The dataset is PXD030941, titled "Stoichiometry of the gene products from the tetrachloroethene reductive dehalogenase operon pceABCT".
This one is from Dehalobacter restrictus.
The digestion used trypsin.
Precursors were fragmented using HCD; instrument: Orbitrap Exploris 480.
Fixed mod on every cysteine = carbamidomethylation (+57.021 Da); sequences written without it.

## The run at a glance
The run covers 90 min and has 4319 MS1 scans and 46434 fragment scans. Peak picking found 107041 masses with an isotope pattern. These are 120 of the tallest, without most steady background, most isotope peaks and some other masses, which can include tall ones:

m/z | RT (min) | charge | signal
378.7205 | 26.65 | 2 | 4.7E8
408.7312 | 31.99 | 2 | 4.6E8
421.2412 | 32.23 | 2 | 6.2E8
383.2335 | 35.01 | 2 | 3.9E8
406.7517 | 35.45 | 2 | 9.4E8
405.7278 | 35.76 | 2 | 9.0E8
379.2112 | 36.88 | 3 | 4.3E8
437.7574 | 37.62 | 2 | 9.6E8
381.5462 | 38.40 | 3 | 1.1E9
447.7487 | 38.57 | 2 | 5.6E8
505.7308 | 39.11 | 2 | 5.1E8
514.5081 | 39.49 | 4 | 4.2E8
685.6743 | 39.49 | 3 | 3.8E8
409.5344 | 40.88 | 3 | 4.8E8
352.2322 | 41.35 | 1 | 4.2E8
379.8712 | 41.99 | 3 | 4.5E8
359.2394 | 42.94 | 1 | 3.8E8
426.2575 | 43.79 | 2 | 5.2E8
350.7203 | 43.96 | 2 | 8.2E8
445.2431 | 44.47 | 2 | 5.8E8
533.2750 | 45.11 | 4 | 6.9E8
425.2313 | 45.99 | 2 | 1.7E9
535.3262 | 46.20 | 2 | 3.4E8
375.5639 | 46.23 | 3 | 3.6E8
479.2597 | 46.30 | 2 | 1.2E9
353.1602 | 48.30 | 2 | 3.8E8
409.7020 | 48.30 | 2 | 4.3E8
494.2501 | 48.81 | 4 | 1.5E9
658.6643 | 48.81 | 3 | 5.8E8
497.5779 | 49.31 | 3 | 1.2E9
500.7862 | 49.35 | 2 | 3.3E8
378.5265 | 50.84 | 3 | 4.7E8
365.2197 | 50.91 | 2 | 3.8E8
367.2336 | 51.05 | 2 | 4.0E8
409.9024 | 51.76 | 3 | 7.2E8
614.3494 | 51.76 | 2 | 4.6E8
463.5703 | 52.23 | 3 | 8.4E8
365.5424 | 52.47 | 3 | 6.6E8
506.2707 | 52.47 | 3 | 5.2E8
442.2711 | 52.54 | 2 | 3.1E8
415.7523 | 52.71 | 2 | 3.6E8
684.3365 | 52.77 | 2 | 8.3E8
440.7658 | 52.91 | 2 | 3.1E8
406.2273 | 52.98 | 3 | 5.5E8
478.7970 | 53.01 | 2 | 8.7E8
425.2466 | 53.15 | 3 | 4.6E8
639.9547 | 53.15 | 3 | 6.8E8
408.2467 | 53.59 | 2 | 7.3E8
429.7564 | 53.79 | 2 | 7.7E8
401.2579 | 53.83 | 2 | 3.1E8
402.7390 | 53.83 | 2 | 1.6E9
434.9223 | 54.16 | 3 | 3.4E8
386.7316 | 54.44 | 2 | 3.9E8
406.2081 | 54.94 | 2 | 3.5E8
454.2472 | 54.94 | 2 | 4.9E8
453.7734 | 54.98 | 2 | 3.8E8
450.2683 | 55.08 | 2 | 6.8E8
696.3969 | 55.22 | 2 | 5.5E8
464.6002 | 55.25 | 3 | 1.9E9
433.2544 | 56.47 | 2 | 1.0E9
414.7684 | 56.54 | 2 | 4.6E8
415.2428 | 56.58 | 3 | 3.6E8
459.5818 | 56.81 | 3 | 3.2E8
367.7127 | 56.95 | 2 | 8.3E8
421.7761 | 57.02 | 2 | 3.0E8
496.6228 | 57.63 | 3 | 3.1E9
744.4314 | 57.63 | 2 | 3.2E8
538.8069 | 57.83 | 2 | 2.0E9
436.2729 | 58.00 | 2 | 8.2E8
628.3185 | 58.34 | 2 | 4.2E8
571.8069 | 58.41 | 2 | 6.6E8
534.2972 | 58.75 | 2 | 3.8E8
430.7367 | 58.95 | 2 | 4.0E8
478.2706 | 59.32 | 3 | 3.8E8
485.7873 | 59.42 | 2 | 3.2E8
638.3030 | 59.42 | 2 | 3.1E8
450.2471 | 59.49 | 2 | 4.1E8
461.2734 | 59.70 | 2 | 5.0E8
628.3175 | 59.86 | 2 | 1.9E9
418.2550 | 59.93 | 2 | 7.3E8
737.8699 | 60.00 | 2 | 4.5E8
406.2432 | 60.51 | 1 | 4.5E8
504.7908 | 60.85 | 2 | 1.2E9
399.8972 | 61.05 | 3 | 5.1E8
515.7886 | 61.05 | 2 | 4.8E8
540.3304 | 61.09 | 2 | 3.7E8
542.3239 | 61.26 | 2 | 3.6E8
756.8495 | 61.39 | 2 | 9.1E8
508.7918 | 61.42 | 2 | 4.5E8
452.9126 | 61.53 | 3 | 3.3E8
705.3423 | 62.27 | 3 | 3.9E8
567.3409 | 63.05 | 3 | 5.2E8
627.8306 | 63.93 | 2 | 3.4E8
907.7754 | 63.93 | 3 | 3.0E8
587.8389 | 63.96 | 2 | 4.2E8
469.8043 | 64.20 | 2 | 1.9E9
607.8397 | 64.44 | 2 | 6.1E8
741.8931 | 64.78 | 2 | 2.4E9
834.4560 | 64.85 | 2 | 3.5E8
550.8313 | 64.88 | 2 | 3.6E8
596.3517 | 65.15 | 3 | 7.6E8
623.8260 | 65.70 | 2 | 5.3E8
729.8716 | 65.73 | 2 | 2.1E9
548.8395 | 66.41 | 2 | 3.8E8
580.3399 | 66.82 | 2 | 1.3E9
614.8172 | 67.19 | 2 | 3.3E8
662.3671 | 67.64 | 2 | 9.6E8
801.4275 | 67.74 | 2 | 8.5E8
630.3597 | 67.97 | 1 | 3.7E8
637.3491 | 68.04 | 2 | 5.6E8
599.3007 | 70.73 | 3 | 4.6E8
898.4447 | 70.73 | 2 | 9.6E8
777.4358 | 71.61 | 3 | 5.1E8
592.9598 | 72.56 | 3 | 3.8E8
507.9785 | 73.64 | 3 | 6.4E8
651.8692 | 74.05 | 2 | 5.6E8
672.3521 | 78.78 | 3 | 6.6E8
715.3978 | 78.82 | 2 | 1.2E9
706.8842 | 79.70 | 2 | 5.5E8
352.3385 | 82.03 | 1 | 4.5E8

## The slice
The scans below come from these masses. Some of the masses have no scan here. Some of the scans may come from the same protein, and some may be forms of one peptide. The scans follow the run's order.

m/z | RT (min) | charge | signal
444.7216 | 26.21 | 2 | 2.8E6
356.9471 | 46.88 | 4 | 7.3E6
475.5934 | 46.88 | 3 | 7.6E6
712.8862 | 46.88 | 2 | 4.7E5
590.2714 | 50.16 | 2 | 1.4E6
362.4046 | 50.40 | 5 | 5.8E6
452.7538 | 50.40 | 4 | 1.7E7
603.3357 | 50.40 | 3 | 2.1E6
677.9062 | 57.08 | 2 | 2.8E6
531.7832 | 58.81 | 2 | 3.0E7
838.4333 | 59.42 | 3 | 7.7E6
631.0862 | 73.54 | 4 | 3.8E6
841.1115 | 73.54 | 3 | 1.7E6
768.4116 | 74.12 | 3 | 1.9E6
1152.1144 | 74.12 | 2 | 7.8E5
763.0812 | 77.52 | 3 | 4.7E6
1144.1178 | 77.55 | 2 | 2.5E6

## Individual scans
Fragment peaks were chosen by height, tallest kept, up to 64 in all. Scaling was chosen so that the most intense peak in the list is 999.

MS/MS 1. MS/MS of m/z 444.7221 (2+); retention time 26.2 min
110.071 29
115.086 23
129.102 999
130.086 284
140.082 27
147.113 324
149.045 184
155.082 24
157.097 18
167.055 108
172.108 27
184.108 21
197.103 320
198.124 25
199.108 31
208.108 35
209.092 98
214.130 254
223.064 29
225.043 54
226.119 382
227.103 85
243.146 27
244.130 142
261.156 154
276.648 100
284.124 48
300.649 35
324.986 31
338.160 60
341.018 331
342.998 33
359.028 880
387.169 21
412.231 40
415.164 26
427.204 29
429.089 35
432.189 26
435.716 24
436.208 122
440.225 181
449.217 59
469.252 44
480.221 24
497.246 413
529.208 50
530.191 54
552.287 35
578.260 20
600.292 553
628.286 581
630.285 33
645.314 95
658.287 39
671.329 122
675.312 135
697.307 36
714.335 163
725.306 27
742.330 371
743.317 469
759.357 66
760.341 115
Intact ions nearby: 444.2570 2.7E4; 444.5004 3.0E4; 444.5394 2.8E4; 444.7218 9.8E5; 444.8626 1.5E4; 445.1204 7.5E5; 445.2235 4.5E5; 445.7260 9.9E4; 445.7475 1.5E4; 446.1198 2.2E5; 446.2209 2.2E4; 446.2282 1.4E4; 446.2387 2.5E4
Peptide: GRPEGMNK [high]
From: NAD-dependent malic enzyme (GQ588_06390, A0A857DG73)
Identified fragments:
129.102: y1-H2O
130.086: y1-NH3
147.113: y1
197.103: b2-NH3
214.130: b2
243.146: y2-H2O
244.130: y2-NH3
261.156: y2
284.124: int(PEG)
338.160: y6++
412.231: a4
415.164: int(PEGM)
432.189: y4-NH3
435.716: p-H2O++
436.208: p-NH3++
440.225: b4
449.217: y4
469.252: a5
480.221: b5-NH3
497.246: b5
529.208: int(PEGMN)
578.260: y5
600.292: a6
628.286: b6
658.287: y6-NH3
675.312: y6
714.335: a7
725.306: b7-NH3
742.330: b7

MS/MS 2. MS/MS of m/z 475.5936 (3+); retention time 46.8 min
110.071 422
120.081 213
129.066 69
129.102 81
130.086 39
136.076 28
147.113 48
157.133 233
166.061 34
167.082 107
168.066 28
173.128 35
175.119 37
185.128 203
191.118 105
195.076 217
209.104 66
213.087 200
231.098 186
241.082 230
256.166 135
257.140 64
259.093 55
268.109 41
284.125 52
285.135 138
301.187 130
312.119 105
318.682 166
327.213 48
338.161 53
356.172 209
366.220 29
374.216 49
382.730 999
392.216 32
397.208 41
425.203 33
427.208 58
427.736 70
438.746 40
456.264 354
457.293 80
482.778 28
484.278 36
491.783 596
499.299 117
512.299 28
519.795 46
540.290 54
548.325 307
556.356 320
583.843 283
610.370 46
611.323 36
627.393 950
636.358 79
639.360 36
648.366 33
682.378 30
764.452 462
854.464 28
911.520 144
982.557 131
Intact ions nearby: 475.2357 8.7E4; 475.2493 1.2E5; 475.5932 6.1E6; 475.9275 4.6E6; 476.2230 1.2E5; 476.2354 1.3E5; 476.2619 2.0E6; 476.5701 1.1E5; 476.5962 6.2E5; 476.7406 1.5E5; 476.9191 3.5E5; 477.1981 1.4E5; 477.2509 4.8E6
Peptide: EEALAFHAVRPGK [high]
From: NAD-dependent malic enzyme (GQ588_06390, A0A857DG73)
Identified fragments:
110.071: Imm-H
120.081: Imm-F
129.102: y1-H2O
130.086: y1-NH3
147.113: y1
157.133: int(AL-CO)
185.128: int(AL)
209.104: int(HA)
231.098: a2
241.082: b2-H2O
256.166: int(ALA)
257.140: int(FH-CO)
259.093: b2
285.135: int(FH)
301.187: y3
312.119: b3-H2O
327.213: int(AVR)
356.172: int(AFH)
374.216: y7-NH3++
382.730: y7++
425.203: b4-H2O
427.208: int(AFHA)
456.264: y8++
457.293: y4
491.783: y9++
548.325: y10++
556.356: y5
583.843: y11++
610.370: y6-NH3
611.323: b11++
627.393: y6
639.360: y12-H2O++
648.366: y12++
764.452: y7
911.520: y8
982.557: y9

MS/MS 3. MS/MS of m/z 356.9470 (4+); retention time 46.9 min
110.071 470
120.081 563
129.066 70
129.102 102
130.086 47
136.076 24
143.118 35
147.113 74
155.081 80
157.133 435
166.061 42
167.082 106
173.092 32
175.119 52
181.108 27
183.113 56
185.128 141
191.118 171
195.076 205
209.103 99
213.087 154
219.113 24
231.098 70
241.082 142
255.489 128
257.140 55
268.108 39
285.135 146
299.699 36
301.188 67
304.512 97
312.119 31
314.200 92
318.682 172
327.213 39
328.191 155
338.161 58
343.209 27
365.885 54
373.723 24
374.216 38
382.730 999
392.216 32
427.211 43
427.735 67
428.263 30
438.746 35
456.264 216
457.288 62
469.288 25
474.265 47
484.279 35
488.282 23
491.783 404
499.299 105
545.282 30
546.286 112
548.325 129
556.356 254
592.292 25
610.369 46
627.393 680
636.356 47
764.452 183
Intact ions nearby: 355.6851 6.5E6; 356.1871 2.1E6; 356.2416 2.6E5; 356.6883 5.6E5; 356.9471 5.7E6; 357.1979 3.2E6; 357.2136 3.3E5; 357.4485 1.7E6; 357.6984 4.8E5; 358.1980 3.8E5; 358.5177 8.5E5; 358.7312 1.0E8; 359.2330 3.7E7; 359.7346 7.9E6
Same neutral mass as scan 2, at another charge and at about the same time. Recurring here: that scan's y4, y5, y6, y7, y7++, y8++, y9++ and y10++.
Peptide: EEALAFHAVRPGK [high]
From: NAD-dependent malic enzyme (GQ588_06390, A0A857DG73)
Identified fragments:
110.071: Imm-H
120.081: Imm-F
129.102: y1-H2O
130.086: y1-NH3
147.113: y1
155.081: int(PG)
157.133: int(AL-CO)
181.108: int(HA-CO)
185.128: int(AL)
191.118: int(AF-CO)
209.103: int(HA)
219.113: int(AF)
231.098: a2
241.082: b2-H2O
255.489: y7+++
257.140: int(FH-CO)
285.135: int(FH)
301.188: y3
304.512: y8+++
312.119: b3-H2O
314.200: y6++
327.213: int(AVR)
328.191: y9+++
365.885: y10+++
374.216: y7-NH3++
382.730: y7++
427.211: int(AFHA)
456.264: y8++
457.288: y4
491.783: y9++
548.325: y10++
556.356: y5
610.369: y6-NH3
627.393: y6
764.452: y7

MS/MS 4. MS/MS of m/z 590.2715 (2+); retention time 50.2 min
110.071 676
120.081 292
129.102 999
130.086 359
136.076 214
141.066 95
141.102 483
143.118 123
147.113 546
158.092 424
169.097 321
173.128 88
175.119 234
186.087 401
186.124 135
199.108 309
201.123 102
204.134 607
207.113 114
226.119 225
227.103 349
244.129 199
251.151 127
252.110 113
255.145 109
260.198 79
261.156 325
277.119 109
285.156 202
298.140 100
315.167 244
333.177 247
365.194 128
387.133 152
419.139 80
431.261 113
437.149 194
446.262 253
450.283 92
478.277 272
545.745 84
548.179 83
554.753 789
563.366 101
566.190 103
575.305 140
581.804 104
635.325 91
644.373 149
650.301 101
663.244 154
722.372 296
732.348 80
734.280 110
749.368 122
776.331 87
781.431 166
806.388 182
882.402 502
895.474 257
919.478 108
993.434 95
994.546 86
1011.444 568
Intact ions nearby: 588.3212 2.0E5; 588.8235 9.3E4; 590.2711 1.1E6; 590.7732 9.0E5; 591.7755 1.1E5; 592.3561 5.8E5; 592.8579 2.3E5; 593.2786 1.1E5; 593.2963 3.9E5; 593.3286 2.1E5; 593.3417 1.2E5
Peptide: APECFEIEGK [high]
From: NAD-dependent malic enzyme (GQ588_06390, A0A857DG73)
Identified fragments:
120.081: Imm-F
129.102: y1-H2O
130.086: y1-NH3
141.102: a2
147.113: y1
169.097: b2
186.124: y2-H2O
199.108: int(PE-CO)
204.134: y2
227.103: int(PE)
277.119: int(FE)
298.140: b3
315.167: y3-H2O
333.177: y3
387.133: int(PEC)
419.139: int(ECF-H2O)
437.149: int(ECF)
446.262: y4
545.745: y9-H2O++
554.753: y9++
566.190: int(ECFE)
575.305: y5
663.244: int(PECFE)
722.372: y6
734.280: b6
776.331: int(PECFEI)
882.402: y7
993.434: y8-H2O
1011.444: y8

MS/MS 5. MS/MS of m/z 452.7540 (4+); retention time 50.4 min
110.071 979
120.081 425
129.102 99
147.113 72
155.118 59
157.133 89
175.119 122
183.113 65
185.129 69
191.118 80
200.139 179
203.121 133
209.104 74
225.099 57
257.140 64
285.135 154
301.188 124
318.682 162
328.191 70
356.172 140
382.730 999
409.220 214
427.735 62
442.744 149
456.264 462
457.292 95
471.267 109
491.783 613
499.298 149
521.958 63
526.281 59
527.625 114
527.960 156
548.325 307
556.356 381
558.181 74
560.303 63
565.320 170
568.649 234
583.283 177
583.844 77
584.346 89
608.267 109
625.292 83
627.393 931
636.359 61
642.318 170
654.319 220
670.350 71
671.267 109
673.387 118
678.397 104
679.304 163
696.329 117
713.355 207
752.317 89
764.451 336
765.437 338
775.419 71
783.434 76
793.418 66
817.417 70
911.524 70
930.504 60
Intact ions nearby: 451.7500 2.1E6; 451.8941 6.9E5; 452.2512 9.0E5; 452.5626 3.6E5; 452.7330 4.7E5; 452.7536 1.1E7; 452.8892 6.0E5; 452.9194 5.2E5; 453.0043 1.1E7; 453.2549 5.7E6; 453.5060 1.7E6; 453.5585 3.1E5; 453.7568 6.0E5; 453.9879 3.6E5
Against scan 2, the neutral mass is about 383.23 Da heavier. Recurring here: that scan's y6, y7, y7++, y8, y8++, y9++, y10++ and y11++. Shifted by that mass: that scan's b2 to 642.318 (b5 here).
Peptide: NLREEALAFHAVRPGK [high]
From: NAD-dependent malic enzyme (GQ588_06390, A0A857DG73)
Identified fragments:
110.071: Imm-H
120.081: Imm-F
129.102: y1-H2O
147.113: y1
157.133: int(AL-CO)
185.129: int(AL)
200.139: a2
209.104: int(HA)
257.140: b4++
285.135: int(FH)
301.188: y3
328.191: y9+++
356.172: int(AFH)
382.730: y7++
456.264: y8++
457.292: y4
491.783: y9++
527.625: y14+++
527.960: y14+++ isotope
548.325: y10++
556.356: y5
565.320: y15+++
583.844: y11++
584.346: y11++ isotope
625.292: b5-NH3
627.393: y6
642.318: b5
696.329: b6-NH3
713.355: b6
764.451: y7
911.524: y8

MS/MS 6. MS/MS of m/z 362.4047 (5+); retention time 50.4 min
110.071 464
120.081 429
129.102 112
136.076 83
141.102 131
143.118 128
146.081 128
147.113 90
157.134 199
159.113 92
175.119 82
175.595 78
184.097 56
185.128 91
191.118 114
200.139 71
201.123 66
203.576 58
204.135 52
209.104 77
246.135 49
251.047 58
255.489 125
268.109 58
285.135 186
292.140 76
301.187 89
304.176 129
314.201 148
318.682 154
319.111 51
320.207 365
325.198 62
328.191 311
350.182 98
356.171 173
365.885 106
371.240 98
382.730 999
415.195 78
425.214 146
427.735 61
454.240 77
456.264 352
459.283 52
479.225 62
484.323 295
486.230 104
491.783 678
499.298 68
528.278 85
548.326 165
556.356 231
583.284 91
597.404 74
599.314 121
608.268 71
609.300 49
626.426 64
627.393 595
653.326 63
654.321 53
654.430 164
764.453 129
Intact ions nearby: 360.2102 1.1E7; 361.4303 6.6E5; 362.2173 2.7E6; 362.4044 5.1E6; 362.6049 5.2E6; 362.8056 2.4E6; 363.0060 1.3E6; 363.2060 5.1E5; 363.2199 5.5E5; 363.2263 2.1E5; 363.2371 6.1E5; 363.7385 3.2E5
The same neutral mass as scan 5, in a different charge state and at about the same time. Shared peaks include that scan's y5, y6, y7, y7++, y8++, y9++, y9+++ and y10++.
Peptide: NLREEALAFHAVRPGK [high]
From: NAD-dependent malic enzyme (GQ588_06390, A0A857DG73)
Identified fragments:
110.071: Imm-H
120.081: Imm-F
129.102: y1-H2O
147.113: y1
157.134: int(AL-CO)
185.128: int(AL)
200.139: a2
204.135: y2
209.104: int(HA)
255.489: y7+++
285.135: int(FH)
301.187: y3
314.201: y6++
328.191: y9+++
356.171: int(AFH)
365.885: y10+++
382.730: y7++
415.195: int(REE)
456.264: y8++
486.230: int(REEA)
491.783: y9++
528.278: int(LREE)
548.326: y10++
556.356: y5
627.393: y6
764.453: y7

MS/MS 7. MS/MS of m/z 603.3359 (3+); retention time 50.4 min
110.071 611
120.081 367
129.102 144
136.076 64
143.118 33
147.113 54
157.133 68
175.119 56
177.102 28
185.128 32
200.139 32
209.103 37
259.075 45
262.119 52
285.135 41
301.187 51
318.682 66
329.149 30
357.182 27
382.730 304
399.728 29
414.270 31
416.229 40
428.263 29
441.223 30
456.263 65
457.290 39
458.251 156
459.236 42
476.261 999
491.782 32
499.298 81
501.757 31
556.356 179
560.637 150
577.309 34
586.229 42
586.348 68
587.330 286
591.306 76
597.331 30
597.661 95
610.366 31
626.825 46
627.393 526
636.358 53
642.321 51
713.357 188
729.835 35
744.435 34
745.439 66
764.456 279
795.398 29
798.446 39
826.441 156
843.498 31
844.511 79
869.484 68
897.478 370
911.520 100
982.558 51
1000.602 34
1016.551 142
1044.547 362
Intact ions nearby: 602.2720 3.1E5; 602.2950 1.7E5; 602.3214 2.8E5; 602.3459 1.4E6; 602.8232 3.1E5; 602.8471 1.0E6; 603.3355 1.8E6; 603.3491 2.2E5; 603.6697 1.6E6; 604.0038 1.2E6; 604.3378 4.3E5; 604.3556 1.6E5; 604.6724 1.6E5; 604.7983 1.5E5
The same neutral mass as scan 5, in a different charge state and at about the same time. The peaks in common include that scan's y4, y5, y6, y7, y7++, y8, y8++ and y9++.
Peptide: NLREEALAFHAVRPGK [high]
From: NAD-dependent malic enzyme (GQ588_06390, A0A857DG73)
Identified fragments:
110.071: Imm-H
120.081: Imm-F
129.102: y1-H2O
147.113: y1
157.133: int(AL-CO)
185.128: int(AL)
200.139: a2
209.103: int(HA)
285.135: int(FH)
301.187: y3
357.182: b6++
382.730: y7++
456.263: y8++
457.290: y4
491.782: y9++
556.356: y5
591.306: b10++
597.331: p-H2O+++
597.661: p-NH3+++
610.366: y6-NH3
626.825: b11++
627.393: y6
642.321: b5
713.357: b6
764.456: y7
798.446: a7
826.441: b7
869.484: a8
897.478: b8
911.520: y8
982.558: y9
1016.551: a9
1044.547: b9

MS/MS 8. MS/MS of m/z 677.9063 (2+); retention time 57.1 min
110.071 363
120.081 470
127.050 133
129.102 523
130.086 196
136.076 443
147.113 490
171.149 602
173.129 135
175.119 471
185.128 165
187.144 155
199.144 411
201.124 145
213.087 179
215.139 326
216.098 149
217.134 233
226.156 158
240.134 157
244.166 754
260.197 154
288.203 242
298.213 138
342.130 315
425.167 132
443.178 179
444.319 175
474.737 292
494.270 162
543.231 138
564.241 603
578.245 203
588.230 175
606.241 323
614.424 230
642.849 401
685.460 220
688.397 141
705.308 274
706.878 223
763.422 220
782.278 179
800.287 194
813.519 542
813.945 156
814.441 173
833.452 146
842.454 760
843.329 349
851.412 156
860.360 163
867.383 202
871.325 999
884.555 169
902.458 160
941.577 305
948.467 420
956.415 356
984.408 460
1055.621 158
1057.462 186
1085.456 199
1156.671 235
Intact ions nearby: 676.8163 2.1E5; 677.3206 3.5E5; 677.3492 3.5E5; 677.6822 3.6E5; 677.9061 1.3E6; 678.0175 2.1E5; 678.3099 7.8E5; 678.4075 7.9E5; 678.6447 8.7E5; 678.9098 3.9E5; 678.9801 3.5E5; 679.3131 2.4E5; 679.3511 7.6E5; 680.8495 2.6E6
Peptide: VVTNGAGAAGIAIIK [high]
From: NAD-dependent malic enzyme (GQ588_06390, A0A857DG73)
Identified fragments:
129.102: y1-H2O
130.086: y1-NH3
147.113: y1
171.149: a2
199.144: b2
260.197: y2
298.213: int(IAI)
444.319: y4
614.424: y6
685.460: y7
813.519: y9
884.555: y10
941.577: y11
1055.621: y12
1156.671: y13

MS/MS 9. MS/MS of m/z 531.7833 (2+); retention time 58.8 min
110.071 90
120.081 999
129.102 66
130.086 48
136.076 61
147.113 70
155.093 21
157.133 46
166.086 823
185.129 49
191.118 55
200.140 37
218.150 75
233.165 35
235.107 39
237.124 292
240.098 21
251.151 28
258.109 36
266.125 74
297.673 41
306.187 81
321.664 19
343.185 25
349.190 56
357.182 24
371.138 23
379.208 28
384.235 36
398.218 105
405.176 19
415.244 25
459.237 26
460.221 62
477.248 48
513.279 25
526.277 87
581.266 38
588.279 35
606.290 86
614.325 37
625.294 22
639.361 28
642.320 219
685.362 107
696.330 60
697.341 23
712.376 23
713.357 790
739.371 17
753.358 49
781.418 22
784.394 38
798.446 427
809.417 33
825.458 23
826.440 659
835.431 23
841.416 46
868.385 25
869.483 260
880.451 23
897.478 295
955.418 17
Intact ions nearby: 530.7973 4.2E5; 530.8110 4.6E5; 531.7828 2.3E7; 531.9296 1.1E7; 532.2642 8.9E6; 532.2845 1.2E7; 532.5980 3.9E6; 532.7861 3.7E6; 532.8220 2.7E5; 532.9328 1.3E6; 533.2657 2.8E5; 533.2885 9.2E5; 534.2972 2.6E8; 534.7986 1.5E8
Relative to scan 7, this peptide measures about 745.43 Da lighter. The peaks in common include that scan's b5, b6, b6++, b7 and b8. Moved by the same mass: scan 7's y8 to 166.086 (y1 here), y9 to 237.124 (y2 here).
Peptide: NLREEALAF [high]
From: NAD-dependent malic enzyme (GQ588_06390, A0A857DG73)
Identified fragments:
120.081: Imm-F
157.133: int(AL-CO)
166.086: y1
185.129: int(AL)
200.140: a2
237.124: y2
321.664: b5++
357.182: b6++
384.235: b3
513.279: b4
614.325: a5
625.294: b5-NH3
642.320: b5
685.362: a6
696.330: b6-NH3
713.357: b6
798.446: a7
809.417: b7-NH3
826.440: b7
835.431: y7
869.483: a8
880.451: b8-NH3
897.478: b8

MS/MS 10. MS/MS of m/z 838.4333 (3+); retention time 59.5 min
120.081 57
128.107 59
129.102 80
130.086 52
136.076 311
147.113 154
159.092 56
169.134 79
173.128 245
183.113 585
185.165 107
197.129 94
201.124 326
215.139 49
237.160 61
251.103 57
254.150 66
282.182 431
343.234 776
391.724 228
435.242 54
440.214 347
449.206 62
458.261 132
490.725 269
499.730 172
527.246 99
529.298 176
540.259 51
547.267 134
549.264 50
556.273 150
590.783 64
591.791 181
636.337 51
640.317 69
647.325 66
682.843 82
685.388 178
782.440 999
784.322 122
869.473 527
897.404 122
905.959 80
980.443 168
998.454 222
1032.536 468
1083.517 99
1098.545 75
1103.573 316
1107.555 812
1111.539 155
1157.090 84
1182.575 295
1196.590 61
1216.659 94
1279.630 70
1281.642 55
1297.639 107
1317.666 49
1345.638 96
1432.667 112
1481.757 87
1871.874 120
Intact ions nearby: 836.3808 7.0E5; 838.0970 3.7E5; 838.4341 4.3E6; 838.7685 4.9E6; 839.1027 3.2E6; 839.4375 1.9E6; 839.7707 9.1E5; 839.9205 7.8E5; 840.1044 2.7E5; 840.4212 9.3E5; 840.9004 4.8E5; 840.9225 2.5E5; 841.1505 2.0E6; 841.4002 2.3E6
Peptide: VTVPANDRDDLTLAYSPGVADPVK [high]
From: NAD-dependent malic enzyme (GQ588_06390, A0A857DG73)
Identified fragments:
129.102: y1-H2O
130.086: y1-NH3
136.076: Imm-Y
147.113: y1
169.134: int(VP-CO)
173.128: a2
183.113: b2-H2O
197.129: int(VP)
201.124: b2
215.139: int(LT)
251.103: int(YS)
254.150: int(PGV)
282.182: b3-H2O
343.234: y3
391.724: y8++
435.242: y9++
440.214: int(PGVAD)
458.261: y4
529.298: y5
640.317: b12-H2O++
685.388: y7
782.440: y8
869.473: y9
905.959: b17-H2O++
1032.536: y10
1083.517: b10
1098.545: y21-H2O++
1103.573: y11
1107.555: y21++
1157.090: y22++
1196.590: b11
1216.659: y12
1279.630: b12-H2O
1297.639: b12
1481.757: b14

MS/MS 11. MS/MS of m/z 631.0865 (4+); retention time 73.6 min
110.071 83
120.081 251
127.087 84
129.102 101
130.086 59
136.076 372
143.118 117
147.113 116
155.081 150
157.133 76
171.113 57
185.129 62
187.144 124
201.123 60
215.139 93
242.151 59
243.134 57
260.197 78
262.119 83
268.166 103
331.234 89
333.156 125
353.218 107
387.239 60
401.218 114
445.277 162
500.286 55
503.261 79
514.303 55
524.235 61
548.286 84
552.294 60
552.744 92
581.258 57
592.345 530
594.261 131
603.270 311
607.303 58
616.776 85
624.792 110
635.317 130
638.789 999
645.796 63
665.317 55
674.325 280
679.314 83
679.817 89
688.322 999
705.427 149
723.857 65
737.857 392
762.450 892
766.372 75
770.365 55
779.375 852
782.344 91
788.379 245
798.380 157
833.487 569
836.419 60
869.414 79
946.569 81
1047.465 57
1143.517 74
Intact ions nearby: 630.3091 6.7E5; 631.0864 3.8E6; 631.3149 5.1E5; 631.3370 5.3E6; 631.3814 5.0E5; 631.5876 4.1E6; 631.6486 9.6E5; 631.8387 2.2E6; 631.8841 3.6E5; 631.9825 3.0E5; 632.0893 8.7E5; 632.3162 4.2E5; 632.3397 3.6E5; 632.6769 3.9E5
Peptide: GPIFHDDQHGTAVVTLAGLFNALK [high]
From: NAD-dependent malic enzyme (GQ588_06390, A0A857DG73)
Identified fragments:
110.071: Imm-H
120.081: Imm-F
127.087: a2
129.102: y1-H2O
130.086: y1-NH3
143.118: int(AV-CO)
147.113: y1
155.081: b2
157.133: int(LA-CO)
171.113: int(AV)
185.129: int(LA)
187.144: int(TL-CO)
201.123: int(VT)
215.139: int(TL)
242.151: int(LAG)
260.197: y2
262.119: int(FN)
268.166: b3
331.234: y3
333.156: int(FNA)
353.218: y6++
445.277: y4
524.235: b9++
552.294: b5
552.744: b10++
592.345: y5
594.261: b11-H2O++
603.270: b11++
638.789: b12++
679.314: b13-H2O++
679.817: b13-H2O++ isotope
688.322: b13++
705.427: y6
737.857: b14++
762.450: y7
779.375: b15-H2O++
782.344: b7
788.379: b15++
833.487: y8
946.569: y9
1047.465: b9

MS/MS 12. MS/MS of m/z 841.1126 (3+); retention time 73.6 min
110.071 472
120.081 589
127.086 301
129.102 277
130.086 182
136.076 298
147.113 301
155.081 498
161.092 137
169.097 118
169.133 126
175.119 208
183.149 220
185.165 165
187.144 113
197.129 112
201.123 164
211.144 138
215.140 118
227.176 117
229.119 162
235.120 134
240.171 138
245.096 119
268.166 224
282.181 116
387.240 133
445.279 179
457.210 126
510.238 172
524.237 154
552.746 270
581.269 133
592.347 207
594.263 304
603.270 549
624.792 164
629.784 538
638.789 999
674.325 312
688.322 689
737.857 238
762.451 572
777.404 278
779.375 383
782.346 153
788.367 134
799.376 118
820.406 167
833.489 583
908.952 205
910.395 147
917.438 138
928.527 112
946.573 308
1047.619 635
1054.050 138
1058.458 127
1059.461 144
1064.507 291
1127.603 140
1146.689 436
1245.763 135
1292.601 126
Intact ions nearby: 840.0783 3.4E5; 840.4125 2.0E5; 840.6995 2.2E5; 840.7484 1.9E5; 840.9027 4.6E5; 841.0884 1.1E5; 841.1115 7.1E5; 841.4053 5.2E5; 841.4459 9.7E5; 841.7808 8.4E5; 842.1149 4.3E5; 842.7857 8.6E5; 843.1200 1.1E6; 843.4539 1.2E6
The same neutral mass as scan 11, in a different charge state and at about the same time. Recurring here: scan 11's b13++, b14++, y1, y4, y5, y7, y8 and y9.
Peptide: GPIFHDDQHGTAVVTLAGLFNALK [high]
From: NAD-dependent malic enzyme (GQ588_06390, A0A857DG73)
Identified fragments:
110.071: Imm-H
120.081: Imm-F
127.086: a2
129.102: y1-H2O
130.086: y1-NH3
147.113: y1
155.081: b2
183.149: int(PI-CO)
187.144: int(TL-CO)
197.129: int(TL-H2O)
201.123: int(VT)
211.144: int(PI)
215.140: int(TL)
240.171: a3
268.166: b3
445.279: y4
524.237: b9++
552.746: b10++
592.347: y5
594.263: b11-H2O++
603.270: b11++
629.784: b12-H2O++
638.789: b12++
688.322: b13++
737.857: b14++
762.451: y7
779.375: b15-H2O++
782.346: b7
833.489: y8
908.952: b18++
946.573: y9
1047.619: y10
1054.050: y20++
1146.689: y11
1245.763: y12

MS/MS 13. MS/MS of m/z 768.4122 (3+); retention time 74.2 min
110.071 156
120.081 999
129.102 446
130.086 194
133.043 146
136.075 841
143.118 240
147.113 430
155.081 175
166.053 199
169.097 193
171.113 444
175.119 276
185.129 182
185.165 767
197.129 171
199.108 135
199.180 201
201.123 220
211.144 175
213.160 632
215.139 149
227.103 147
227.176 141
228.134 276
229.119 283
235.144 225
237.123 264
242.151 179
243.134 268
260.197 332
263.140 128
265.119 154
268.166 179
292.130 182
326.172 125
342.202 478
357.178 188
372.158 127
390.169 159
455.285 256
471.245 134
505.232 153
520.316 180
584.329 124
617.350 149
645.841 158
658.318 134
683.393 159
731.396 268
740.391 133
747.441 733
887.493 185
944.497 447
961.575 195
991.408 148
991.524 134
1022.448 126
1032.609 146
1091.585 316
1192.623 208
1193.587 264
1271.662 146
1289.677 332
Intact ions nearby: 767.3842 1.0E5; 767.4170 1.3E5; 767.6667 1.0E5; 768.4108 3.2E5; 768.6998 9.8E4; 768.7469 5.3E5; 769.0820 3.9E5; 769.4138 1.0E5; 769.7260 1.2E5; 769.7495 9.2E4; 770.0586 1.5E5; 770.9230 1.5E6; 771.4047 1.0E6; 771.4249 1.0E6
Peptide: IVELVELM[+15.9949]APTFGGVNLEDIK [high]
From: NAD-dependent malic enzyme (GQ588_06390, A0A857DG73)
Identified fragments:
120.081: Imm-F
129.102: y1-H2O
130.086: y1-NH3
147.113: y1
185.165: a2
213.160: b2
260.197: y2
342.202: b3
357.178: int(NLE)
372.158: int(ELM[+15.9949]-H2O)
390.169: int(ELM[+15.9949])
455.285: b4
471.245: int(ELVE)
617.350: y5
683.393: b6
731.396: y6
887.493: y8
944.497: y9
1091.585: y10
1192.623: y11
1271.662: y12-H2O
1289.677: y12

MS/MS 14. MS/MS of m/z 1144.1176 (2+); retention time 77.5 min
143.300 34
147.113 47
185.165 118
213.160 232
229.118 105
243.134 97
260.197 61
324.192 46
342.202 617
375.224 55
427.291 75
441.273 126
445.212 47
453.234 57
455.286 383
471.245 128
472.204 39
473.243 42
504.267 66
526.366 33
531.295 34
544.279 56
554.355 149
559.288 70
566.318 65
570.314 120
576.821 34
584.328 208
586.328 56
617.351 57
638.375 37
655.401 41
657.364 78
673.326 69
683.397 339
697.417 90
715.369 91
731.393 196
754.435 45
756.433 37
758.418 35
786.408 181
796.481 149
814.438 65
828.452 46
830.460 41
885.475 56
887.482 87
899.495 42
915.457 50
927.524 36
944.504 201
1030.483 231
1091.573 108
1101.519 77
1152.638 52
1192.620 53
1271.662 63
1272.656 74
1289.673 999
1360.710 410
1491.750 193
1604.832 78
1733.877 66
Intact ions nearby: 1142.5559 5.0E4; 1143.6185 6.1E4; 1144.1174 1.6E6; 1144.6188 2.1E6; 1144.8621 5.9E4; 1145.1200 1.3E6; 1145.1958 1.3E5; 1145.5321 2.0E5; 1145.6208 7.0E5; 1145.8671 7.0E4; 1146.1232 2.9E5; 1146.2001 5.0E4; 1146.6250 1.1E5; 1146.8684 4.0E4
Compared with scan 13, the neutral mass is about 15.99 Da lighter. Shared peaks include scan 13's y2, y5, y6, y8, y9, y10, y11 and y12.
Peptide: IVELVELMAPTFGGVNLEDIK [high]
From: NAD-dependent malic enzyme (GQ588_06390, A0A857DG73)
Identified fragments:
147.113: y1
185.165: a2
213.160: b2
229.118: int(VE)
243.134: int(EL)
260.197: y2
324.192: b3-H2O
342.202: b3
375.224: y3
427.291: a4
441.273: int(VELV)
445.212: int(ELMA)
455.286: b4
471.245: int(ELVE)
472.204: int(NLED)
473.243: int(VELM)
504.267: y4
554.355: b5
559.288: int(PTFGGV)
617.351: y5
655.401: a6
683.397: b6
731.393: y6
796.481: b7
830.460: y7
887.482: y8
927.524: b8
944.504: y9
1091.573: y10
1192.620: y11
1271.662: y12-H2O
1272.656: y12-NH3
1289.673: y12
1360.710: y13
1491.750: y14
1604.832: y15
1733.877: y16

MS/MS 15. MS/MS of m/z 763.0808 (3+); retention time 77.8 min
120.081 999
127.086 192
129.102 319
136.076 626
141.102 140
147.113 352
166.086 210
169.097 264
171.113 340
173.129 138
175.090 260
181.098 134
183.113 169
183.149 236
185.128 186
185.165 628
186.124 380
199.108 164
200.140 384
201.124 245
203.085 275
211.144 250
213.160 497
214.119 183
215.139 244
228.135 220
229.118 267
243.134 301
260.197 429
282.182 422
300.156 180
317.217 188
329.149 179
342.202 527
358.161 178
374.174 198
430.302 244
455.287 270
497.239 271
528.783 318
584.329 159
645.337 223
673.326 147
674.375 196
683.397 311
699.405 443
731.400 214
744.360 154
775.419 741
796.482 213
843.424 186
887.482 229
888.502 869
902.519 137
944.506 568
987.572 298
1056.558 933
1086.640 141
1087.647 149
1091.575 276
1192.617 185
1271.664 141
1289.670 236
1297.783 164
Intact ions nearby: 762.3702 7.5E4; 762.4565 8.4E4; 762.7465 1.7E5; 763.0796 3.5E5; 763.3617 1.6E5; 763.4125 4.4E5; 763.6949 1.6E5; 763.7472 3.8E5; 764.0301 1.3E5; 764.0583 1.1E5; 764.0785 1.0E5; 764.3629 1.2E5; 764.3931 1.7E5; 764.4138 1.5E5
Same neutral mass as scan 14, in a different charge state and at about the same time. Shared peaks include that scan's y1, y2, y6, y8, y9, y10, y11 and y12.
Peptide: IVELVELMAPTFGGVNLEDIK [high]
From: NAD-dependent malic enzyme (GQ588_06390, A0A857DG73)
Identified fragments:
120.081: Imm-F
129.102: y1-H2O
147.113: y1
185.165: a2
213.160: b2
214.119: int(GGV)
260.197: y2
342.202: b3
358.161: int(LED)
374.174: int(ELM)
455.287: b4
645.337: y12++
683.397: b6
731.400: y6
796.482: b7
887.482: y8
944.506: y9
1091.575: y10
1192.617: y11
1271.664: y12-H2O
1289.670: y12

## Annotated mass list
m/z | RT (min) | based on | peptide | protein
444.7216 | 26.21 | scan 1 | GRPEGMNK | NAD-dependent malic enzyme (A0A857DG73)
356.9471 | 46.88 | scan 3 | EEALAFHAVRPGK | NAD-dependent malic enzyme (A0A857DG73)
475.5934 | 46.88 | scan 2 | EEALAFHAVRPGK | NAD-dependent malic enzyme (A0A857DG73)
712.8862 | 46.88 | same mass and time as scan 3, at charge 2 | EEALAFHAVRPGK | NAD-dependent malic enzyme (A0A857DG73)
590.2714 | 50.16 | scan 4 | APECFEIEGK | NAD-dependent malic enzyme (A0A857DG73)
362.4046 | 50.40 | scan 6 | NLREEALAFHAVRPGK | NAD-dependent malic enzyme (A0A857DG73)
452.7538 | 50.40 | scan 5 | NLREEALAFHAVRPGK | NAD-dependent malic enzyme (A0A857DG73)
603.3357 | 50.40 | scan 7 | NLREEALAFHAVRPGK | NAD-dependent malic enzyme (A0A857DG73)
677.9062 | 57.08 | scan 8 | VVTNGAGAAGIAIIK | NAD-dependent malic enzyme (A0A857DG73)
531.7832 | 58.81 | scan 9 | NLREEALAF | NAD-dependent malic enzyme (A0A857DG73)
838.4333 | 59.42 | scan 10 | VTVPANDRDDLTLAYSPGVADPVK | NAD-dependent malic enzyme (A0A857DG73)
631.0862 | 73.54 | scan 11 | GPIFHDDQHGTAVVTLAGLFNALK | NAD-dependent malic enzyme (A0A857DG73)
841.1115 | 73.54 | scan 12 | GPIFHDDQHGTAVVTLAGLFNALK | NAD-dependent malic enzyme (A0A857DG73)
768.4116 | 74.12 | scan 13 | IVELVELM[+15.9949]APTFGGVNLEDIK | NAD-dependent malic enzyme (A0A857DG73)
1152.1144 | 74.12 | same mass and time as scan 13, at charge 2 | IVELVELM[+15.9949]APTFGGVNLEDIK | NAD-dependent malic enzyme (A0A857DG73)
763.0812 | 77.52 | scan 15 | IVELVELMAPTFGGVNLEDIK | NAD-dependent malic enzyme (A0A857DG73)
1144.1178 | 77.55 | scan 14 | IVELVELMAPTFGGVNLEDIK | NAD-dependent malic enzyme (A0A857DG73)

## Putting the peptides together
- Scans 1, 2, 3, 4, 5, 6, 7, 8, 9, 10, 11, 12, 13, 14 and 15: 9 peptides of NAD-dependent malic enzyme (GQ588_06390, A0A857DG73). These scans cover residues 6-21, 26-49, 120-150, 159-182, 193-207 and 229-236 of its 418 residues.